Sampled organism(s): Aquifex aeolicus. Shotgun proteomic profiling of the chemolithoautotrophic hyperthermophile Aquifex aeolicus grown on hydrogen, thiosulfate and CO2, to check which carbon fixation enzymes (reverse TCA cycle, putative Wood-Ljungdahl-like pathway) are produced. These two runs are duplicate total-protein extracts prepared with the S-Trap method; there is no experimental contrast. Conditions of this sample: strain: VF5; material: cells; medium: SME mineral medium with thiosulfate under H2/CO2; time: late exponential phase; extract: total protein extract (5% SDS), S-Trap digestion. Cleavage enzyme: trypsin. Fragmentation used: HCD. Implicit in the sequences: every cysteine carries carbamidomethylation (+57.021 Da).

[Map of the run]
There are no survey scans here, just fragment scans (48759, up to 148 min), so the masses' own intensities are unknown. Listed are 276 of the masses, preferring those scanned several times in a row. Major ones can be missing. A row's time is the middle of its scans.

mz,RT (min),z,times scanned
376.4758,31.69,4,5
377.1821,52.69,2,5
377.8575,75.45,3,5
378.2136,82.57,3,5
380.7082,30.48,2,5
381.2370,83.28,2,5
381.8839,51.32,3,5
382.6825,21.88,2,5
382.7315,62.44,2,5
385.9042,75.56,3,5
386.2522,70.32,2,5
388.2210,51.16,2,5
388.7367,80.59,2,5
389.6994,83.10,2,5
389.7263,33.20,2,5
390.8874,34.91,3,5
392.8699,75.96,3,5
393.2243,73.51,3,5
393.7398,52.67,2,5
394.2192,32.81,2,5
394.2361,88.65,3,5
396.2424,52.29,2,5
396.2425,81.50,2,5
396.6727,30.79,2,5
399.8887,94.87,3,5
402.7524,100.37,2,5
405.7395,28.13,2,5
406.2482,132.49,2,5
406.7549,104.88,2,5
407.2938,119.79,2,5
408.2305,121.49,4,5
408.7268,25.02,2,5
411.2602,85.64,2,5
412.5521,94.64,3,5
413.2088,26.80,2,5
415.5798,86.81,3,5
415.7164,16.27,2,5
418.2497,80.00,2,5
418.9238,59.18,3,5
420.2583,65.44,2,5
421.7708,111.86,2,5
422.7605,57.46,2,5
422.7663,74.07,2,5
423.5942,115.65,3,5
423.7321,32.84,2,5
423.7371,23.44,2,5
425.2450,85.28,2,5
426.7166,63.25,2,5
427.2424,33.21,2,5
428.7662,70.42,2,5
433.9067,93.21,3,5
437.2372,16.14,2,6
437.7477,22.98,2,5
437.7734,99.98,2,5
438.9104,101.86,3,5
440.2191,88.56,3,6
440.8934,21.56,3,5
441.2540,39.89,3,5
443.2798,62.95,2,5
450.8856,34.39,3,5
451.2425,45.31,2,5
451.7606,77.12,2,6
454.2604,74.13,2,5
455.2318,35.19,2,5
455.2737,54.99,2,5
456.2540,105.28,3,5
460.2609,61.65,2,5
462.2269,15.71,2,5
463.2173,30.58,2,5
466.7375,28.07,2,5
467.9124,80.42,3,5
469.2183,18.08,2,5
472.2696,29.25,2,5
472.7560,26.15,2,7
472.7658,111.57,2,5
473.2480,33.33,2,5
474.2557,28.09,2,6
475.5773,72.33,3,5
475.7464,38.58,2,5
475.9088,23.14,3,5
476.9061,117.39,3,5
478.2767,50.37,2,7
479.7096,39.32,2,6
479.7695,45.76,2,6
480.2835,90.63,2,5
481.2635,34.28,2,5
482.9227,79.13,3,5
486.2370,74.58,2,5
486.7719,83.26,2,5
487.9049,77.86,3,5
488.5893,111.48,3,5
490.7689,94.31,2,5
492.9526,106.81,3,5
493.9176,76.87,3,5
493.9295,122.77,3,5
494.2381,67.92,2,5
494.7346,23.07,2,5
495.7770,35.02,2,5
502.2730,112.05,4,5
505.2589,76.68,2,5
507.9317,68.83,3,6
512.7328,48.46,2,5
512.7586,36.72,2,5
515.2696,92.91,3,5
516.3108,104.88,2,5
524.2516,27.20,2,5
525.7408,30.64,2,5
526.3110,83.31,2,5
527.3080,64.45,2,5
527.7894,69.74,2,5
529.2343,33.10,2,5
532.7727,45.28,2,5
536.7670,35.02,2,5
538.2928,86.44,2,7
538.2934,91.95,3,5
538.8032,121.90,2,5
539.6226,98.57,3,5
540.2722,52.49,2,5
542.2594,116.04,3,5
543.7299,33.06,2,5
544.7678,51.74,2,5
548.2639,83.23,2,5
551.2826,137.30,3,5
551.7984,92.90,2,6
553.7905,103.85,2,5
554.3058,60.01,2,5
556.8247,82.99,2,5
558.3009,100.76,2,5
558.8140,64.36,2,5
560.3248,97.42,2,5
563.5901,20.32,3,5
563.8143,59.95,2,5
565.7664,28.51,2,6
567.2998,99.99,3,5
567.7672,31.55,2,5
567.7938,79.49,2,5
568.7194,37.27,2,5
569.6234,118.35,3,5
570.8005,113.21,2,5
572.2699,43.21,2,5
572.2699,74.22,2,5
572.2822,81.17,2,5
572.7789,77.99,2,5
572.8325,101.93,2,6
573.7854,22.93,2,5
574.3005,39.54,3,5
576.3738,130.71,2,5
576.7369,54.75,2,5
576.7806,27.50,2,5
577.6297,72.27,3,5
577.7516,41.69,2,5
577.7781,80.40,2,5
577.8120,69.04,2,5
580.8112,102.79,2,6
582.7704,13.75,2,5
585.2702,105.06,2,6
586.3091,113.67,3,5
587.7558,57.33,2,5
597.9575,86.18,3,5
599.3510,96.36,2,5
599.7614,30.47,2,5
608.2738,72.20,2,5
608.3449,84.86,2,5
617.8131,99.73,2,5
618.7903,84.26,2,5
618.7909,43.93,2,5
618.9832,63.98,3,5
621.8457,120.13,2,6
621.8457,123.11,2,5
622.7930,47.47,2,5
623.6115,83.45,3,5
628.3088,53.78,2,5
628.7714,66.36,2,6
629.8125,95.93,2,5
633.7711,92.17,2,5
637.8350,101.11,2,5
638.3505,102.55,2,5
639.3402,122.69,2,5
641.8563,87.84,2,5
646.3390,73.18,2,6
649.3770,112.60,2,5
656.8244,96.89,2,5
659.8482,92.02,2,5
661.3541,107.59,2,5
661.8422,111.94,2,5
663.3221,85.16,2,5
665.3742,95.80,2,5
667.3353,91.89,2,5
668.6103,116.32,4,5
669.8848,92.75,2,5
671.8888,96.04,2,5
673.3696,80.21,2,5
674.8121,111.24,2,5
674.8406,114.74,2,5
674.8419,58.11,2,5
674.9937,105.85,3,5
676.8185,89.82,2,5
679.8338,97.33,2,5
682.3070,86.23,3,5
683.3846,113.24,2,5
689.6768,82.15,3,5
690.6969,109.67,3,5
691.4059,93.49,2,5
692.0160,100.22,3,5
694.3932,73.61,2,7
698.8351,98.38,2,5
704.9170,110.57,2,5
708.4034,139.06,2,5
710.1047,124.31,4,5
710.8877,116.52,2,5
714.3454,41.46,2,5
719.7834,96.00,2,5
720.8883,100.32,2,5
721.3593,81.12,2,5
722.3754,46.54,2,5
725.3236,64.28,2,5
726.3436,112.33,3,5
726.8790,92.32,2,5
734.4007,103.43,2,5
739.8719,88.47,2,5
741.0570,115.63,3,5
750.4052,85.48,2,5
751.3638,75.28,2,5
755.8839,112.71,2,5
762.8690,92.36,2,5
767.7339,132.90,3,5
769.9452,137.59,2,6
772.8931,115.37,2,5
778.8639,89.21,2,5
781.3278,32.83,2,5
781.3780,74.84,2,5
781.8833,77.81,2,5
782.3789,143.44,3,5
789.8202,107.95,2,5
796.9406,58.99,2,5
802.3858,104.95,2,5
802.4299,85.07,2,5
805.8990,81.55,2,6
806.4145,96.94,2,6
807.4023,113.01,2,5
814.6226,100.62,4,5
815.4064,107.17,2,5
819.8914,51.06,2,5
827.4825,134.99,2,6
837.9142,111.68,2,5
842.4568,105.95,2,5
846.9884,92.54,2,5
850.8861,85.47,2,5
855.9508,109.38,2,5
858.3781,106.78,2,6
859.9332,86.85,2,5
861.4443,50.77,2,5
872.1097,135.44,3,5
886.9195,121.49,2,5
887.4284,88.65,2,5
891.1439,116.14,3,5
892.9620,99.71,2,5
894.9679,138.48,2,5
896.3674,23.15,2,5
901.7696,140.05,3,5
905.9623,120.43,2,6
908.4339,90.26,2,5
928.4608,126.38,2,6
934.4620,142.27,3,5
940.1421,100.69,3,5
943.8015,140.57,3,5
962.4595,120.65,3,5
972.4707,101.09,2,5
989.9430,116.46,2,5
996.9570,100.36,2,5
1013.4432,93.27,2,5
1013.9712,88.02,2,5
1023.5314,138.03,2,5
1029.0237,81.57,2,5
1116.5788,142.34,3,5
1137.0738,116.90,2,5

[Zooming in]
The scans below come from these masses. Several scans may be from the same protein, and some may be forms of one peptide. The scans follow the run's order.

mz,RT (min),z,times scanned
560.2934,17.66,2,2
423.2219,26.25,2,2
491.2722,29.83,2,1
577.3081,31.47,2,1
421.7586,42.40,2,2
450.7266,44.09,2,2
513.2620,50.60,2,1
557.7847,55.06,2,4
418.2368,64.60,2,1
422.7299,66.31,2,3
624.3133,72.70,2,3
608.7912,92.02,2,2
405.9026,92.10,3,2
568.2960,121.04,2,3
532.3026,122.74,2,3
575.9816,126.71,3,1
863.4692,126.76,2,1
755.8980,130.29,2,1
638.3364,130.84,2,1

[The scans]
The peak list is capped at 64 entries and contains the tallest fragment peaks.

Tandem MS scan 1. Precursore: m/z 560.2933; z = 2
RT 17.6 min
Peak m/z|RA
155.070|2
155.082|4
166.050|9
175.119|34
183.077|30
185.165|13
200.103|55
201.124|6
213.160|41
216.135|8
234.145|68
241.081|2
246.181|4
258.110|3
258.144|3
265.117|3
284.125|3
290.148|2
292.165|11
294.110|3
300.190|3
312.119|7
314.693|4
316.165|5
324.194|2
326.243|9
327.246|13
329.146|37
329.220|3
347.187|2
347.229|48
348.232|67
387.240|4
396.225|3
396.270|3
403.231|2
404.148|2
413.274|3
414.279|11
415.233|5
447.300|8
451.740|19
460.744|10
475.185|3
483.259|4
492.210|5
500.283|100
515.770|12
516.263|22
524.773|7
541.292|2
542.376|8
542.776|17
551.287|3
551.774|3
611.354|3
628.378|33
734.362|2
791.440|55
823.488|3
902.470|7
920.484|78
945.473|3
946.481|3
Labelled peaks: 175.119 is y1 +R; 290.148 is y2 +D; 403.231 is y3 +I; 500.283 is y4 +P; 628.378 is y5 +K; 314.693 is y5^2+; 791.440 is y6 +Y; 396.225 is y6^2+; 920.484 is y7 +E; 460.744 is y7^2+; 524.773 is y8^2+ +Q; 200.103 is b2 +AQ; 329.146 is b3 +E; 492.210 is b4 +Y; 945.473 is b8; 483.259 is y4-NH3; 611.354 is y5-NH3; 902.470 is y7-H2O; 451.740 is y7-H2O^2+; 515.770 is y8-H2O^2+; 516.263 is y8-NH3^2+; 183.077 is b2-NH3; 312.119 is b3-NH3; 475.185 is b4-NH3; 551.287 is precursor-H2O^2+; 258.110 is QE internal; 292.165 is YK internal
Possible peptides:
#1 AQEYKPIDR 99%

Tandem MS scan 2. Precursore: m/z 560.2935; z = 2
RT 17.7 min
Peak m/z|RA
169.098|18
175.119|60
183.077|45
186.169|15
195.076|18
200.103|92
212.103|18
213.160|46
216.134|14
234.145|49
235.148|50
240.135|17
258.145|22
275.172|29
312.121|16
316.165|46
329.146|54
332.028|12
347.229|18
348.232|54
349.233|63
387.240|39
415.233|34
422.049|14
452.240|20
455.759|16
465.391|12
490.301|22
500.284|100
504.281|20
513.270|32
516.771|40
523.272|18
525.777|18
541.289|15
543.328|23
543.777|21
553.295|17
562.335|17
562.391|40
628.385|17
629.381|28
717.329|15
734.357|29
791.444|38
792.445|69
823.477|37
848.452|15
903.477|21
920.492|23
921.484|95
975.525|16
The same precursor as scan 1 and at about the same time. Recurring here: scan 1's b2, b3, y1, y4, y5, y6 and y7.
Labelled peaks: 175.119 is y1 +R; 500.284 is y4 +PID; 628.385 is y5 +K; 791.444 is y6 +Y; 920.492 is y7 +E; 200.103 is b2 +AQ; 329.146 is b3 +E; 183.077 is b2-NH3; 312.121 is b3-NH3
Possible peptides:
#1 AQEYKPIDR 99%

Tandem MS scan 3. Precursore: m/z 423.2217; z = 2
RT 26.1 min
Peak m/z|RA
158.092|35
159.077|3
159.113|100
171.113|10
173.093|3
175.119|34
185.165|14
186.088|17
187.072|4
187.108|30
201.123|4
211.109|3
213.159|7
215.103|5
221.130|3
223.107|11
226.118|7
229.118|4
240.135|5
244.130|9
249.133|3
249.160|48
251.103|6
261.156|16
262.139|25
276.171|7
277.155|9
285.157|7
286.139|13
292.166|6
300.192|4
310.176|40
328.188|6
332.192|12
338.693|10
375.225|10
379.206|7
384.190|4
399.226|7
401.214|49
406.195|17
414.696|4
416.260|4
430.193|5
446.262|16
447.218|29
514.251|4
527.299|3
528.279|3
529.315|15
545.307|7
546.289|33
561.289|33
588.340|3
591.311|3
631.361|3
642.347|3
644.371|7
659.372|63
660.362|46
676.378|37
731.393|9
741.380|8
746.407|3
Labelled peaks: 262.139 is y2 +DK; 375.225 is y3 +I; 446.262 is y4 +A; 561.289 is y5 +D; 660.362 is y6 +V; 731.393 is y7 +A; 186.088 is b2 +NA; 285.157 is b3 +V; 244.130 is y2-H2O; 642.347 is y6-H2O; 158.092 is a2; 286.139 is AVD internal; 399.226 is VDAI internal
Possible peptides:
#1 NAVDAIDK 99%
Likely also present: SVLVDANK, charge 2, m/z 423.24; its peaks: 187.108 is b2; 261.156 is y2; 300.192 is b3; 332.192 is y3; 447.218 is y4; 546.289 is y5; 659.372 is y6

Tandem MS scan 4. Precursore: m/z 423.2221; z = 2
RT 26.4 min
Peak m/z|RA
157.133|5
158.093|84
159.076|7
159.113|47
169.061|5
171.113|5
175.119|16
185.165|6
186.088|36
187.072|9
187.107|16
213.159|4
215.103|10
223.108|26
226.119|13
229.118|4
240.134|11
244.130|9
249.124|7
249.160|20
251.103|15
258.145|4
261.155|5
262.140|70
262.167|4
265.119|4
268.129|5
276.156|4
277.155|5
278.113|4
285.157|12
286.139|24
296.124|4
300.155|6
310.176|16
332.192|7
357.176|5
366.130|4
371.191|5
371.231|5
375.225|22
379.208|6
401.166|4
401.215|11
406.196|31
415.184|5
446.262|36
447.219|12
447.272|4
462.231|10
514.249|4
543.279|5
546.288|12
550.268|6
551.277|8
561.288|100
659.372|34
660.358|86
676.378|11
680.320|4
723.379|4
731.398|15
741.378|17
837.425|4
The same precursor as scan 3 and at about the same time. The peaks in common include that scan's b2, b3, y2, y3, y4, y5, y6 and y7.
Labelled peaks: 262.140 is y2 +DK; 375.225 is y3 +I; 446.262 is y4 +A; 561.288 is y5 +D; 660.358 is y6 +V; 731.398 is y7 +A; 186.088 is b2 +NA; 285.157 is b3 +V; 244.130 is y2-H2O; 543.279 is y5-H2O; 169.061 is b2-NH3; 268.129 is b3-NH3; 158.093 is a2; 159.076 is DA-CO internal; 171.113 is AV internal; 187.072 is DA internal; 215.103 is VD internal; 229.118 is ID internal; 286.139 is AVD internal; 300.155 is DAI internal; 357.176 is AVDA internal; 415.184 is DAID internal
Possible peptides:
#1 NAVDAIDK 99%
Likely also present: SVLVDANK, charge 2, m/z 423.24; its peaks: 187.107 is b2; 261.155 is y2; 332.192 is y3; 447.219 is y4; 546.288 is y5; 659.372 is y6

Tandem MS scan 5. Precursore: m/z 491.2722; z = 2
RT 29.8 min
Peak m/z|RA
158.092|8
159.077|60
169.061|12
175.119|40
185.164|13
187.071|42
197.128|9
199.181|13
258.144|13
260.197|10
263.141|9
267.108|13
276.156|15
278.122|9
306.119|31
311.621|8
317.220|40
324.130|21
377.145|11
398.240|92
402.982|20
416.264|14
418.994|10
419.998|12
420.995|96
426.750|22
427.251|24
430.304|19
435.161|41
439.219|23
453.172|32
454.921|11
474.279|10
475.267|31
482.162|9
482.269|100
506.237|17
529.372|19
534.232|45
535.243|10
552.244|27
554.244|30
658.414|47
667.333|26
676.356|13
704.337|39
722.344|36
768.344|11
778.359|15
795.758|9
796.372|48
Labelled peaks: 260.197 is y2 +IK; 317.220 is y3 +G; 430.304 is y4 +I; 529.372 is y5 +V; 658.414 is y6 +E; 398.240 is y7^2+ +H; 426.750 is y8^2+ +G; 187.071 is b2 +EG; 324.130 is b3 +H; 453.172 is b4 +E; 552.244 is b5 +V; 722.344 is b7 +IG; 169.061 is b2-H2O; 306.119 is b3-H2O; 435.161 is b4-H2O; 534.232 is b5-H2O; 704.337 is b7-H2O; 159.077 is a2; 482.269 is precursor-H2O^2+; 267.108 is HE internal; 427.251 is y8^2+ isotope
Possible peptides:
#1 EGHEVIGIK 99%

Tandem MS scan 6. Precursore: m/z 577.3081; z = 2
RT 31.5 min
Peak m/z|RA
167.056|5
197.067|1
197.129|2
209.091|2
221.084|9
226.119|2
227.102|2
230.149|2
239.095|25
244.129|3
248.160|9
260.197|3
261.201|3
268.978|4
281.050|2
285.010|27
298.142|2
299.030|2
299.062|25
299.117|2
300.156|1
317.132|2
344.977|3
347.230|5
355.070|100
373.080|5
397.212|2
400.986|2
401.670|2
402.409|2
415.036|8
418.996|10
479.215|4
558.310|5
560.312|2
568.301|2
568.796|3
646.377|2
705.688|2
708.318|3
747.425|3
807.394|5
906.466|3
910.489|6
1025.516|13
Labelled peaks: 248.160 is y2 +TK; 347.230 is y3 +V; 646.377 is y6 +EAV; 747.425 is y7 +T; 910.489 is y8 +Y; 1025.516 is y9 +D; 244.129 is b2 +KD; 708.318 is b6; 807.394 is b7 +V; 906.466 is b8 +V; 230.149 is y2-H2O; 226.119 is b2-H2O; 227.102 is b2-NH3; 568.301 is precursor-H2O^2+; 568.796 is precursor-NH3^2+
Possible peptides:
#1 KDYTEAVVTK 99%

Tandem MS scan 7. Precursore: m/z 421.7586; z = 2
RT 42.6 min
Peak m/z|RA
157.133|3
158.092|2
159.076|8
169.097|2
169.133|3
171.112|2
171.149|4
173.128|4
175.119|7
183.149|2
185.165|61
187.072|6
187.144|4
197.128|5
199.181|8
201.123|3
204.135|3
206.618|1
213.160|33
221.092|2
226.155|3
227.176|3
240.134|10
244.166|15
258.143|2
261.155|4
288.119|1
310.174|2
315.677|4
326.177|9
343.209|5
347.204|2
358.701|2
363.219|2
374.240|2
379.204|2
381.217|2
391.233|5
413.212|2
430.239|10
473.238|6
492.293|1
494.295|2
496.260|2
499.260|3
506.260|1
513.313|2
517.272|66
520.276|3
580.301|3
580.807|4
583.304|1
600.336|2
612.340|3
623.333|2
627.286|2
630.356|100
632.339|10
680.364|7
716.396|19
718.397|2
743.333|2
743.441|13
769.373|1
Labelled peaks: 175.119 is y1 +R; 343.209 is y3 +PA; 430.239 is y4 +S; 517.272 is y5 +S; 630.356 is y6 +I; 743.441 is y7 +L; 213.160 is b2 +VL; 158.092 is y1-NH3; 413.212 is y4-NH3; 206.618 is y4-H2O^2+; 499.260 is y5-H2O; 612.340 is y6-H2O; 363.219 is y7-H2O^2+; 185.165 is a2; 169.097 is PA internal; 173.128 is IS-CO internal; 199.181 is LI-CO internal; 201.123 is IS internal; 227.176 is LI internal
Possible peptides:
#1 VLISSPAR 99%

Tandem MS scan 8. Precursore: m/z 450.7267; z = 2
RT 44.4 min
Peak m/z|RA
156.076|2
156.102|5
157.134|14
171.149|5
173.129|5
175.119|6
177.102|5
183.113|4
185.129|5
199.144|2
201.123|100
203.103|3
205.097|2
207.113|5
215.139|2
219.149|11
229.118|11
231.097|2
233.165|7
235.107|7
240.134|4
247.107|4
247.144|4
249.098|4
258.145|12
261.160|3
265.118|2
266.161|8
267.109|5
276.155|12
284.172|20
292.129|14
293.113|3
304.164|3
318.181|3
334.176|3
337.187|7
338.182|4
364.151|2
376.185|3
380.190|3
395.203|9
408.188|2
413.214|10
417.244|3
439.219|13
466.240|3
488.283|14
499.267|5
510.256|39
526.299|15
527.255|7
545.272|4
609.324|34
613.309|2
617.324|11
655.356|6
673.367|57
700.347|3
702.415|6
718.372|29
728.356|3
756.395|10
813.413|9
Labelled peaks: 276.155 is y2 +EK; 439.219 is y3 +Y; 510.256 is y4 +A; 609.324 is y5 +V; 756.395 is y6 +F; 813.413 is y7 +G; 292.129 is b3 +SGF; 258.145 is y2-H2O; 304.164 is GFV internal; 318.181 is FVA internal; 334.176 is VAY internal; 364.151 is AYE internal
Possible peptides:
#1 SGFVAYEK 99%
Likely also present: DIFIEHK, charge 2, m/z 451.24; its peaks: 229.118 is b2; 284.172 is y2; 376.185 is b3; 413.214 is y3; 526.299 is y4; 673.367 is y5

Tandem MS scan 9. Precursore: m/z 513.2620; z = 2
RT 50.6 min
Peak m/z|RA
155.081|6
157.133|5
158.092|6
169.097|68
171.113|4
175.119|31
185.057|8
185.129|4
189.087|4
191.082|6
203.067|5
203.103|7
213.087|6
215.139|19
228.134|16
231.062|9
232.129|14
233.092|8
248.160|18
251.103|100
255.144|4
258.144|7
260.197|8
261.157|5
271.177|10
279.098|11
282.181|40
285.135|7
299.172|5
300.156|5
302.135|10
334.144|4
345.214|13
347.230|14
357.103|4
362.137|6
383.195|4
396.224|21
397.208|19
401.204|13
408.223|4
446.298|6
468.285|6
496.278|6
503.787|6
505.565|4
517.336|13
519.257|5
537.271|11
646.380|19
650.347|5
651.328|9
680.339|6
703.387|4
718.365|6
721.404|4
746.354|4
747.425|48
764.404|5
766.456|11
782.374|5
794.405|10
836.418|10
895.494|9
Against scan 6, the neutral mass is about 128.09 Da lighter. Recurring here: scan 6's y2, y3, y6 and y7.
Labelled peaks: 248.160 is y2 +TK; 347.230 is y3 +V; 446.298 is y4 +V; 517.336 is y5 +A; 646.380 is y6 +E; 747.425 is y7 +T; 279.098 is b2 +DY; 215.139 is y4-NH3^2+; 362.137 is b3-H2O; 251.103 is a2; 300.156 is EAV internal; 302.135 is TEA internal; 401.204 is TEAV internal
Possible peptides:
#1 DYTEAVVTK 99%

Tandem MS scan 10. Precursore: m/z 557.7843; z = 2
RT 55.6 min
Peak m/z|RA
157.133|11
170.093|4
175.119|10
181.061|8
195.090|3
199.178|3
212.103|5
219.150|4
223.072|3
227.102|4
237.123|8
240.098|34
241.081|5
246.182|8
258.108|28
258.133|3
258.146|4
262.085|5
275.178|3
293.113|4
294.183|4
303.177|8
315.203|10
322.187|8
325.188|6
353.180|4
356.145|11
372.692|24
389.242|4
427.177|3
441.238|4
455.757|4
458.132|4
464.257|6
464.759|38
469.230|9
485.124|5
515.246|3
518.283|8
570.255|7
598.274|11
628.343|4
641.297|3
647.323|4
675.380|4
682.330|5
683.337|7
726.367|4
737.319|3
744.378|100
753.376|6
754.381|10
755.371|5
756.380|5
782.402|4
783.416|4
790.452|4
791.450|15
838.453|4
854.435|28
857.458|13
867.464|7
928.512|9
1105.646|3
Labelled peaks: 389.242 is y3 +IEK; 518.283 is y4 +E; 647.323 is y5 +E; 744.378 is y6 +P; 372.692 is y6^2+; 857.458 is y7 +I; 258.108 is b2 +EQ; 258.146 is y2-H2O; 726.367 is y6-H2O; 240.098 is b2-H2O; 241.081 is b2-NH3; 353.180 is b3-H2O; 356.145 is PEE internal; 469.230 is IPEE internal; 598.274 is PEEIE internal
Possible peptides:
#1 EQIPEEIEK 99%
Likely also present: AIHGTMAALVK, charge 2, m/z 556.32; its peaks: 246.182 is y2; 322.187 is b3; 682.330 is b7; 753.376 is b8; 790.452 is y8

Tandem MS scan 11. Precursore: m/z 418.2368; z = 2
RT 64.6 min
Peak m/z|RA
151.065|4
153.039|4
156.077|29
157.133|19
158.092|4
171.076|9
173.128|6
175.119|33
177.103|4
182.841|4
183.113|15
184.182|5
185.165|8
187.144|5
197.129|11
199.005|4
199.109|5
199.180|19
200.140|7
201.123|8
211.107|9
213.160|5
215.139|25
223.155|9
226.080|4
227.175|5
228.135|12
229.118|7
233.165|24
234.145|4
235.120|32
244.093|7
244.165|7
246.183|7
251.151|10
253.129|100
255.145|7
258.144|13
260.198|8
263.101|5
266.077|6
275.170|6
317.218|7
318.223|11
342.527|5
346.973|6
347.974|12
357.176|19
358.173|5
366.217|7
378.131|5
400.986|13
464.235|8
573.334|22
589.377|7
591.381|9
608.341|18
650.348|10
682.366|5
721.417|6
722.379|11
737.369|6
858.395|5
Labelled peaks: 156.077 is y1 +H; 253.129 is y2 +P; 366.217 is y3 +I; 608.341 is y5 +EL; 722.379 is y6 +N; 228.135 is b2 +IN; 357.176 is b3 +E; 235.120 is y2-H2O; 211.107 is b2-NH3; 200.140 is a2
Possible peptides:
#1 INELIPH 99%

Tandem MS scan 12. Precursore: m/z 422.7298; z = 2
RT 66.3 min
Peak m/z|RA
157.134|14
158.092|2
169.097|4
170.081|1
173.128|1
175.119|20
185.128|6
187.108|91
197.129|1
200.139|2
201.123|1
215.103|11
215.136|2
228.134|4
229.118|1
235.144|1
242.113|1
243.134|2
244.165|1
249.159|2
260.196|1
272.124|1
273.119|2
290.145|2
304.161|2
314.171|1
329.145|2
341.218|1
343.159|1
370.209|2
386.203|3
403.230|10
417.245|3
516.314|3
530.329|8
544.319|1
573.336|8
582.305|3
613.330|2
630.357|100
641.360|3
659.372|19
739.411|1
Labelled peaks: 175.119 is y1 +R; 290.145 is y2 +D; 403.230 is y3 +L; 516.314 is y4 +I; 573.336 is y5 +G; 630.357 is y6 +G; 215.103 is b2 +DV; 272.124 is b3 +G; 329.145 is b4 +G; 158.092 is y1-NH3; 273.119 is y2-NH3; 386.203 is y3-NH3; 613.330 is y6-NH3; 187.108 is a2; 201.123 is LD-CO internal; 228.134 is GGI internal; 229.118 is LD internal; 341.218 is GGIL internal
Possible peptides:
#1 DVGGILDR 99%

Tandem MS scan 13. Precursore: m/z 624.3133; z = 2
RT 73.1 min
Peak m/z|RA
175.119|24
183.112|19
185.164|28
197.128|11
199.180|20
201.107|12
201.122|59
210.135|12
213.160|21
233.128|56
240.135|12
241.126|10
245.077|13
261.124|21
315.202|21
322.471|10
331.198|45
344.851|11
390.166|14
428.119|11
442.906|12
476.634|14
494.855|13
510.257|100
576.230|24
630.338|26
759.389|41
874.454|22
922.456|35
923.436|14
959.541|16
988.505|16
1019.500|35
Labelled peaks: 331.198 is y3 +PSK; 630.338 is y6 +GEI; 759.389 is y7 +E; 922.456 is y8 +Y; 1019.500 is y9 +P; 510.257 is y9^2+; 201.122 is a2; 197.128 is VP internal; 233.128 is PY-CO internal; 261.124 is PY internal; 390.166 is PYE internal; 576.230 is PYEGE internal
Possible peptides:
#1 EVPYEGEIPSK 99%

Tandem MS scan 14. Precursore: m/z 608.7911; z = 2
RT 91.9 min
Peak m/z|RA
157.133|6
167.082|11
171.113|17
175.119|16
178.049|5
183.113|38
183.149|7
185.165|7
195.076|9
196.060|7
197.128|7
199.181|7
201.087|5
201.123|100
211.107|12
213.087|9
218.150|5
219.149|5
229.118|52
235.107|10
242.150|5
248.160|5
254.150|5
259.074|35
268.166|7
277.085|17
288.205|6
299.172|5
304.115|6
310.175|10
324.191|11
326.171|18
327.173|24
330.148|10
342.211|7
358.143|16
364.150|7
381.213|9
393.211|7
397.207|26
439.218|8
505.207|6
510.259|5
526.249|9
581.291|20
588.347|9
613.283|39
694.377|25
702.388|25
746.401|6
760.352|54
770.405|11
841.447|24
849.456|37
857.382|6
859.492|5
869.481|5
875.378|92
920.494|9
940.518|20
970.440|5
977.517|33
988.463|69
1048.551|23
Labelled peaks: 310.175 is y2 +YK; 397.207 is y3 +S; 526.249 is y4 +E; 613.283 is y5 +S; 760.352 is y6 +F; 875.378 is y7 +D; 988.463 is y8 +L; 229.118 is b2 +EV; 211.107 is b2-H2O; 324.191 is b3-H2O; 439.218 is b4-H2O; 201.123 is a2; 235.107 is FS internal; 304.115 is SES internal; 364.150 is FSE internal
Possible peptides:
#1 EVLDFSESYK 99%

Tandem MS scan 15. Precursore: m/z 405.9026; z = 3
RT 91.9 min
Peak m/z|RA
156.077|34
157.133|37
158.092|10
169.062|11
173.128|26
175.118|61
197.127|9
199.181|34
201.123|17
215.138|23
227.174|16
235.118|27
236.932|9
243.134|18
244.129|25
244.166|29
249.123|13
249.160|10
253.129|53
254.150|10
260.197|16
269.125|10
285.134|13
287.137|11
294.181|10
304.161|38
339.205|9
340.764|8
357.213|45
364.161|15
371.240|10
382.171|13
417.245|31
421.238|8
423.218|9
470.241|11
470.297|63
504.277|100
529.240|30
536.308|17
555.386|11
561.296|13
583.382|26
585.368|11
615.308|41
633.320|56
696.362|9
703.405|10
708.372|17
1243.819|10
Labelled peaks: 175.118 is y1 +R; 304.161 is y2 +E; 417.245 is y3 +L; 504.277 is y4 +S; 633.320 is y5 +E; 244.129 is b2 +KD; 357.213 is b3 +I; 470.297 is b4 +L; 583.382 is b5 +L; 158.092 is y1-NH3; 287.137 is y2-NH3; 615.308 is y5-H2O; 421.238 is y7-H2O^2+; 339.205 is b3-H2O; 555.386 is a5; 173.128 is SL-CO internal; 199.181 is IL-CO internal; 201.123 is SL internal; 215.138 is LE-CO internal; 227.174 is IL internal; 243.134 is LE internal
Possible peptides:
#1 KDILLESLER 99%

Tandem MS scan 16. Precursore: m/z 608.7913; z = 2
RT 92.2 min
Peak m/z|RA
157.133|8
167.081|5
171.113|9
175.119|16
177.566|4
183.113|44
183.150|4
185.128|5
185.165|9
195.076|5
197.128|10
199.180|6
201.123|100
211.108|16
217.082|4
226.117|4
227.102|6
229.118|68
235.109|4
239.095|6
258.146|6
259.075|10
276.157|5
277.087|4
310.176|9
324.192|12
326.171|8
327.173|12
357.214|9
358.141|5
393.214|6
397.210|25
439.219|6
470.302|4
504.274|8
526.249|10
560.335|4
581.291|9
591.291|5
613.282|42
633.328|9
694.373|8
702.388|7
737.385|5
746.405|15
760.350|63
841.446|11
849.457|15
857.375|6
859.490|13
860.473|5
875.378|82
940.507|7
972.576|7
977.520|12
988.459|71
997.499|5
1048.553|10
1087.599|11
Same precursor as scan 14 and at about the same time. Recurring here: scan 14's b2, y2, y3, y4, y5, y6, y7 and y8.
Labelled peaks: 310.176 is y2 +YK; 397.210 is y3 +S; 526.249 is y4 +E; 613.282 is y5 +S; 760.350 is y6 +F; 875.378 is y7 +D; 988.459 is y8 +L; 229.118 is b2 +EV; 857.375 is y7-H2O; 211.108 is b2-H2O; 324.192 is b3-H2O; 439.219 is b4-H2O; 201.123 is a2; 217.082 is SE internal; 235.109 is FS internal
Possible peptides:
#1 EVLDFSESYK 99%

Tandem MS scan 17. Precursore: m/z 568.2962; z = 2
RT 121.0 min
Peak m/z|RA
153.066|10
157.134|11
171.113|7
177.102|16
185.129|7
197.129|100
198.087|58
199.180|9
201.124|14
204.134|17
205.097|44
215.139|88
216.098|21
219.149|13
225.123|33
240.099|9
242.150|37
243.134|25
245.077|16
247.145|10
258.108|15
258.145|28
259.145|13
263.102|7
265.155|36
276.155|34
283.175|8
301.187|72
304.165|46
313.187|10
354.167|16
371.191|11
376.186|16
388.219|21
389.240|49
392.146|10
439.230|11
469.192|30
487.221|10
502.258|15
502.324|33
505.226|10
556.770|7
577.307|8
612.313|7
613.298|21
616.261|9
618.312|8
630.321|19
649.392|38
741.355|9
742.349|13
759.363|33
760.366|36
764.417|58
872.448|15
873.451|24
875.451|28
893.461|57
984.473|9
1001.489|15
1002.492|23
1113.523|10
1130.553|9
Labelled peaks: 276.155 is y2 +EK; 389.240 is y3 +L; 502.324 is y4 +L; 649.392 is y5 +F; 764.417 is y6 +D; 893.461 is y7 +E; 243.134 is b2 +EL; 258.145 is y2-H2O; 875.451 is y7-H2O; 225.123 is b2-H2O; 354.167 is b3-H2O; 469.192 is b4-H2O; 616.261 is b5-H2O; 215.139 is a2; 376.186 is DFL internal; 392.146 is EDF internal; 505.226 is LEDF internal
Possible peptides:
#1 ELEDFLLEK 99%
Likely also present: GSALGALQELEQNSPGK, charge 3, m/z 566.96; its peaks: 204.134 is y2; 216.098 is b3; 301.187 is y3; 388.219 is y4; 502.258 is y5; 630.321 is y6; 759.363 is y7; 872.448 is y8; 1001.489 is y9

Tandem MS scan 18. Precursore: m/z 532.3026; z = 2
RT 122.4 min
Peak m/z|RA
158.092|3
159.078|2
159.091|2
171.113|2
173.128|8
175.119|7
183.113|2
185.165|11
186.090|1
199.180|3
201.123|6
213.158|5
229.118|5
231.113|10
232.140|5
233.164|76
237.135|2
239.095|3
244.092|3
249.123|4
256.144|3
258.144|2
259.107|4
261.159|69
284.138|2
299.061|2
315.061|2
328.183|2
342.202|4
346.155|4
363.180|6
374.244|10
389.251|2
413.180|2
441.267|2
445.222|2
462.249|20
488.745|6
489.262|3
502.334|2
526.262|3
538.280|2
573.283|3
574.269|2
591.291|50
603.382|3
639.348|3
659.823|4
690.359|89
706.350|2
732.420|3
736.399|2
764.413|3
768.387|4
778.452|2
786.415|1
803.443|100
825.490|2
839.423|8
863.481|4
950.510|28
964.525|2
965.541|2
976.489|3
Labelled peaks: 175.119 is y1 +R; 232.140 is y2 +G; 363.180 is y3 +M; 462.249 is y4 +V; 591.291 is y5 +E; 690.359 is y6 +V; 803.443 is y7 +I; 950.510 is y8 +F; 261.159 is b2 +IF; 374.244 is b3 +I; 158.092 is y1-NH3; 346.155 is y3-NH3; 445.222 is y4-NH3; 573.283 is y5-H2O; 574.269 is y5-NH3; 786.415 is y7-NH3; 233.164 is a2; 185.165 is IV-CO internal; 201.123 is VE-CO internal; 213.158 is IV internal; 229.118 is VE internal; 328.183 is VEV internal; 342.202 is IVE internal; 441.267 is IVEV internal
Possible peptides:
#1 IFIVEVMGR 99%

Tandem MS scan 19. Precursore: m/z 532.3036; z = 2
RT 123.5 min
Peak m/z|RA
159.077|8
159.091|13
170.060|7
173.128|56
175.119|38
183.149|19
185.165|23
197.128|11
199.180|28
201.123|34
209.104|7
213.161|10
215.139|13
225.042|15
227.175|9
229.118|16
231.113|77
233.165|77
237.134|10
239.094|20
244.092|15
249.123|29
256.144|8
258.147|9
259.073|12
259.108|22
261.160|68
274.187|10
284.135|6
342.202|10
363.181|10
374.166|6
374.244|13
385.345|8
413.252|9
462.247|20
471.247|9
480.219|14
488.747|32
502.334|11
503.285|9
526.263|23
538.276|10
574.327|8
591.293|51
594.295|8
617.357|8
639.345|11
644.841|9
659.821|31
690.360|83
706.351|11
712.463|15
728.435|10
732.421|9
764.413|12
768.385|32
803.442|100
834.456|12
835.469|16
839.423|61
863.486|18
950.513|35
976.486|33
Same precursor as scan 18. The peaks in common include that scan's b3, y1, y3, y4, y5, y6, y7 and y8.
Labelled peaks: 175.119 is y1 +R; 363.181 is y3 +MG; 462.247 is y4 +V; 591.293 is y5 +E; 690.360 is y6 +V; 803.442 is y7 +I; 950.513 is y8 +F; 261.160 is b2 +IF; 374.244 is b3 +I; 233.165 is a2; 342.202 is IVE internal
Possible peptides:
#1 IFIVEVMGR 99%
Likely also present: EFGGEVHAEISYTR, charge 3, m/z 532.26; its peaks: 526.263 is y4; 639.345 is y5; 768.385 is y6; 839.423 is y7; 976.486 is y8

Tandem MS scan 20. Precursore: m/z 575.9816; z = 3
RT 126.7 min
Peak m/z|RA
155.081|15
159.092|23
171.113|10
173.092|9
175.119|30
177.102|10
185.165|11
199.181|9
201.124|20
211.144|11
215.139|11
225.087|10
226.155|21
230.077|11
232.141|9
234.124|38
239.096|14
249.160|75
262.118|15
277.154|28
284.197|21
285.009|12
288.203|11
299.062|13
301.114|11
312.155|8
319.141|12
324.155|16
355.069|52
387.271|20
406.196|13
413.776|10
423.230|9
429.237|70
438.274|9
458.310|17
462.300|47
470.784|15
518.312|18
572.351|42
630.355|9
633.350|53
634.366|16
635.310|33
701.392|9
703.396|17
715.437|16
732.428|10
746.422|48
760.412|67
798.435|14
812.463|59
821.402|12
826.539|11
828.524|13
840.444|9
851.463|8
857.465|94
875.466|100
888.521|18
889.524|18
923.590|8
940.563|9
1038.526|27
Labelled peaks: 175.119 is y1 +R; 288.203 is y2 +I; 387.271 is y3 +V; 458.310 is y4 +A; 572.351 is y5 +N; 703.396 is y6 +M; 760.412 is y7 +G; 857.465 is y8 +P; 429.237 is y8^2+; 171.113 is b2 +IG; 284.197 is b3 +I; 798.435 is b9; 840.444 is y8-NH3; 851.463 is b10-H2O; 230.077 is GGD internal; 301.114 is AGGD internal
Possible peptides:
#1 IGILTAGGDAPGMNAVIR 99%

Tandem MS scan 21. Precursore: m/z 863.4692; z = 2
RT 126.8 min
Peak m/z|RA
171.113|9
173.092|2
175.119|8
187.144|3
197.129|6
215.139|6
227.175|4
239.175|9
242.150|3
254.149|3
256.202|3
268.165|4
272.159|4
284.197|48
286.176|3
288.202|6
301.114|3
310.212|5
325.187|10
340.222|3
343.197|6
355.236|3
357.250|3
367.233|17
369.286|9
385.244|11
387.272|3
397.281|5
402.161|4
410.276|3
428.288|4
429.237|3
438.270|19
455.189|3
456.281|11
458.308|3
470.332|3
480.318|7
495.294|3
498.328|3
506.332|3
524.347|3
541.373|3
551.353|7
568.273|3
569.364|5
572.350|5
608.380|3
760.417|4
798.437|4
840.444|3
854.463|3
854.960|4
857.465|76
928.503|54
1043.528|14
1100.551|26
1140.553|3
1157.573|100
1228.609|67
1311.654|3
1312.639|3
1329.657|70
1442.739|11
Same neutral mass as scan 20, in a different charge state and at about the same time. Shared peaks include scan 20's b9, y1, y2, y3, y4, y5, y7 and y8.
Labelled peaks: 175.119 is y1 +R; 288.202 is y2 +I; 387.272 is y3 +V; 458.308 is y4 +A; 572.350 is y5 +N; 760.417 is y7 +GM; 857.465 is y8 +P; 928.503 is y9 +A; 1043.528 is y10 +D; 1100.551 is y11 +G; 1157.573 is y12 +G; 1228.609 is y13 +A; 1329.657 is y14 +T; 1442.739 is y15 +L; 171.113 is b2 +IG; 284.197 is b3 +I; 397.281 is b4 +L; 498.328 is b5 +T; 569.364 is b6 +A; 798.437 is b9 +GGD; 840.444 is y8-NH3; 1140.553 is y12-NH3; 1311.654 is y14-H2O; 1312.639 is y14-NH3; 480.318 is b5-H2O; 551.353 is b6-H2O; 608.380 is b7-H2O; 256.202 is a3; 369.286 is a4; 470.332 is a5; 541.373 is a6; 854.463 is precursor-H2O^2+; 854.960 is precursor-NH3^2+; 173.092 is TA internal; 187.144 is LT-CO internal; 197.129 is LT-H2O internal; 215.139 is LT internal; 227.175 is IL internal; 268.165 is LTA-H2O internal; 286.176 is LTA internal; 301.114 is AGGD internal; 343.197 is LTAG internal; 385.244 is GILT internal
Possible peptides:
#1 IGILTAGGDAPGMNAVIR 99%

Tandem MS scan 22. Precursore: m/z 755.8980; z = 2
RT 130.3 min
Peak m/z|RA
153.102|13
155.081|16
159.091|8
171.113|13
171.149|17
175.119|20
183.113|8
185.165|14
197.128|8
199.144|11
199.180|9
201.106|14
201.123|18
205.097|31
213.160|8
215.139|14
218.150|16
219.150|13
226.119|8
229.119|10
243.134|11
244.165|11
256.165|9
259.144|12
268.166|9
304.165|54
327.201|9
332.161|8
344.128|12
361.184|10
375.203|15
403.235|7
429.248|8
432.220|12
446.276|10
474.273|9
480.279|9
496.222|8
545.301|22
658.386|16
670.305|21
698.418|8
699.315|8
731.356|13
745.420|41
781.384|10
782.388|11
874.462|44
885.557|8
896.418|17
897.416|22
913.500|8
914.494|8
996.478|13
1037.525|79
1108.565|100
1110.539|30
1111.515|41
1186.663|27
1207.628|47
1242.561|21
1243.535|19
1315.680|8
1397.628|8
Labelled peaks: 175.119 is y1 +R; 361.184 is y3 +GE; 432.220 is y4 +A; 545.301 is y5 +I; 658.386 is y6 +L; 745.420 is y7 +S; 874.462 is y8 +E; 1037.525 is y9 +Y; 1108.565 is y10 +A; 205.097 is b2 +FG; 304.165 is b3 +V; 403.235 is b4 +V; 474.273 is b5 +A; 1207.628 is b12; 446.276 is a5; 171.113 is VA internal; 171.149 is VV-CO internal; 183.113 is SL-H2O internal; 199.144 is VV internal; 201.123 is SL internal; 256.165 is GVV internal; 327.201 is GVVA internal
Possible peptides:
#1 FGVVAYESLIAGER 99%

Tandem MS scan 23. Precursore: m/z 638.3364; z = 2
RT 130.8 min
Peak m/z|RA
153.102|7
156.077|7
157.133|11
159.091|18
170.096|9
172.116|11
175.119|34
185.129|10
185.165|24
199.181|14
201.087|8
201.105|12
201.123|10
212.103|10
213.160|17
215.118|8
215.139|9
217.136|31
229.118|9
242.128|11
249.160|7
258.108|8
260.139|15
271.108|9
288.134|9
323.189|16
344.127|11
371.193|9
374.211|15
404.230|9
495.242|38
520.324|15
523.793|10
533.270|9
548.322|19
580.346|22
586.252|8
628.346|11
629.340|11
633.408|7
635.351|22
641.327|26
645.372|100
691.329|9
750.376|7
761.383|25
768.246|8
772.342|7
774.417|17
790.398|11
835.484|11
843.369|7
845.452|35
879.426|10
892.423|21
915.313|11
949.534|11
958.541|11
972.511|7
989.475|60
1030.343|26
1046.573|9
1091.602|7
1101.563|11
Labelled peaks: none made
Possible peptides: none found
Some peaks fit a peptide that may have been co-isolated: WTPMDIEWAK, charge 2, m/z 638.81; its peaks: 288.134 is b2; 404.230 is y3; 533.270 is y4; 761.383 is y6; 892.423 is y7; 989.475 is y8

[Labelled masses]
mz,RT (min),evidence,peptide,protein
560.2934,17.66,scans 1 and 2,AQEYKPIDR,pfkA
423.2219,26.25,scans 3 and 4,NAVDAIDK,pfkA
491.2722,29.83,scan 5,EGHEVIGIK,pfkA
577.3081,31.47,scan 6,KDYTEAVVTK,aq_257
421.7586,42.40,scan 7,VLISSPAR,aq_257
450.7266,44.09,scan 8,SGFVAYEK,pfkA
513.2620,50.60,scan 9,DYTEAVVTK,aq_257
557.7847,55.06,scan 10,EQIPEEIEK,pfkA
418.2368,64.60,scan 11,INELIPH,aq_257
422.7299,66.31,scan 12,DVGGILDR,pfkA
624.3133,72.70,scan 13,EVPYEGEIPSK,aq_257
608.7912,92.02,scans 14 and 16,EVLDFSESYK,aq_257
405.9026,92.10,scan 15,KDILLESLER,aq_257
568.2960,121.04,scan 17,ELEDFLLEK,pfkA
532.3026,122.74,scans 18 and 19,IFIVEVMGR,pfkA
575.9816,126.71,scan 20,IGILTAGGDAPGMNAVIR,pfkA
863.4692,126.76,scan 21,IGILTAGGDAPGMNAVIR,pfkA
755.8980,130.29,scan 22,FGVVAYESLIAGER,pfkA
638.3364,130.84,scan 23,unknown,-

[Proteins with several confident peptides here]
- Scans 1, 2, 3, 4, 5, 8, 10, 12, 17, 18, 19, 20, 21 and 22: 10 peptides of ATP-dependent 6-phosphofructokinase (pfkA, O67605). These scans cover residues 3-20, 29-37, 55-62, 145-152, 163-171, 199-207, 229-237, 270-291 and 302-310 of its 321 residues.
- Scans 6, 7, 9, 11, 13, 14, 15 and 16: 7 peptides of Uncharacterized RNA methyltransferase aq_257 (aq_257, O66617). These scans cover residues 48-65, 94-103, 109-119, 160-166 and 272-281 of its 425 residues.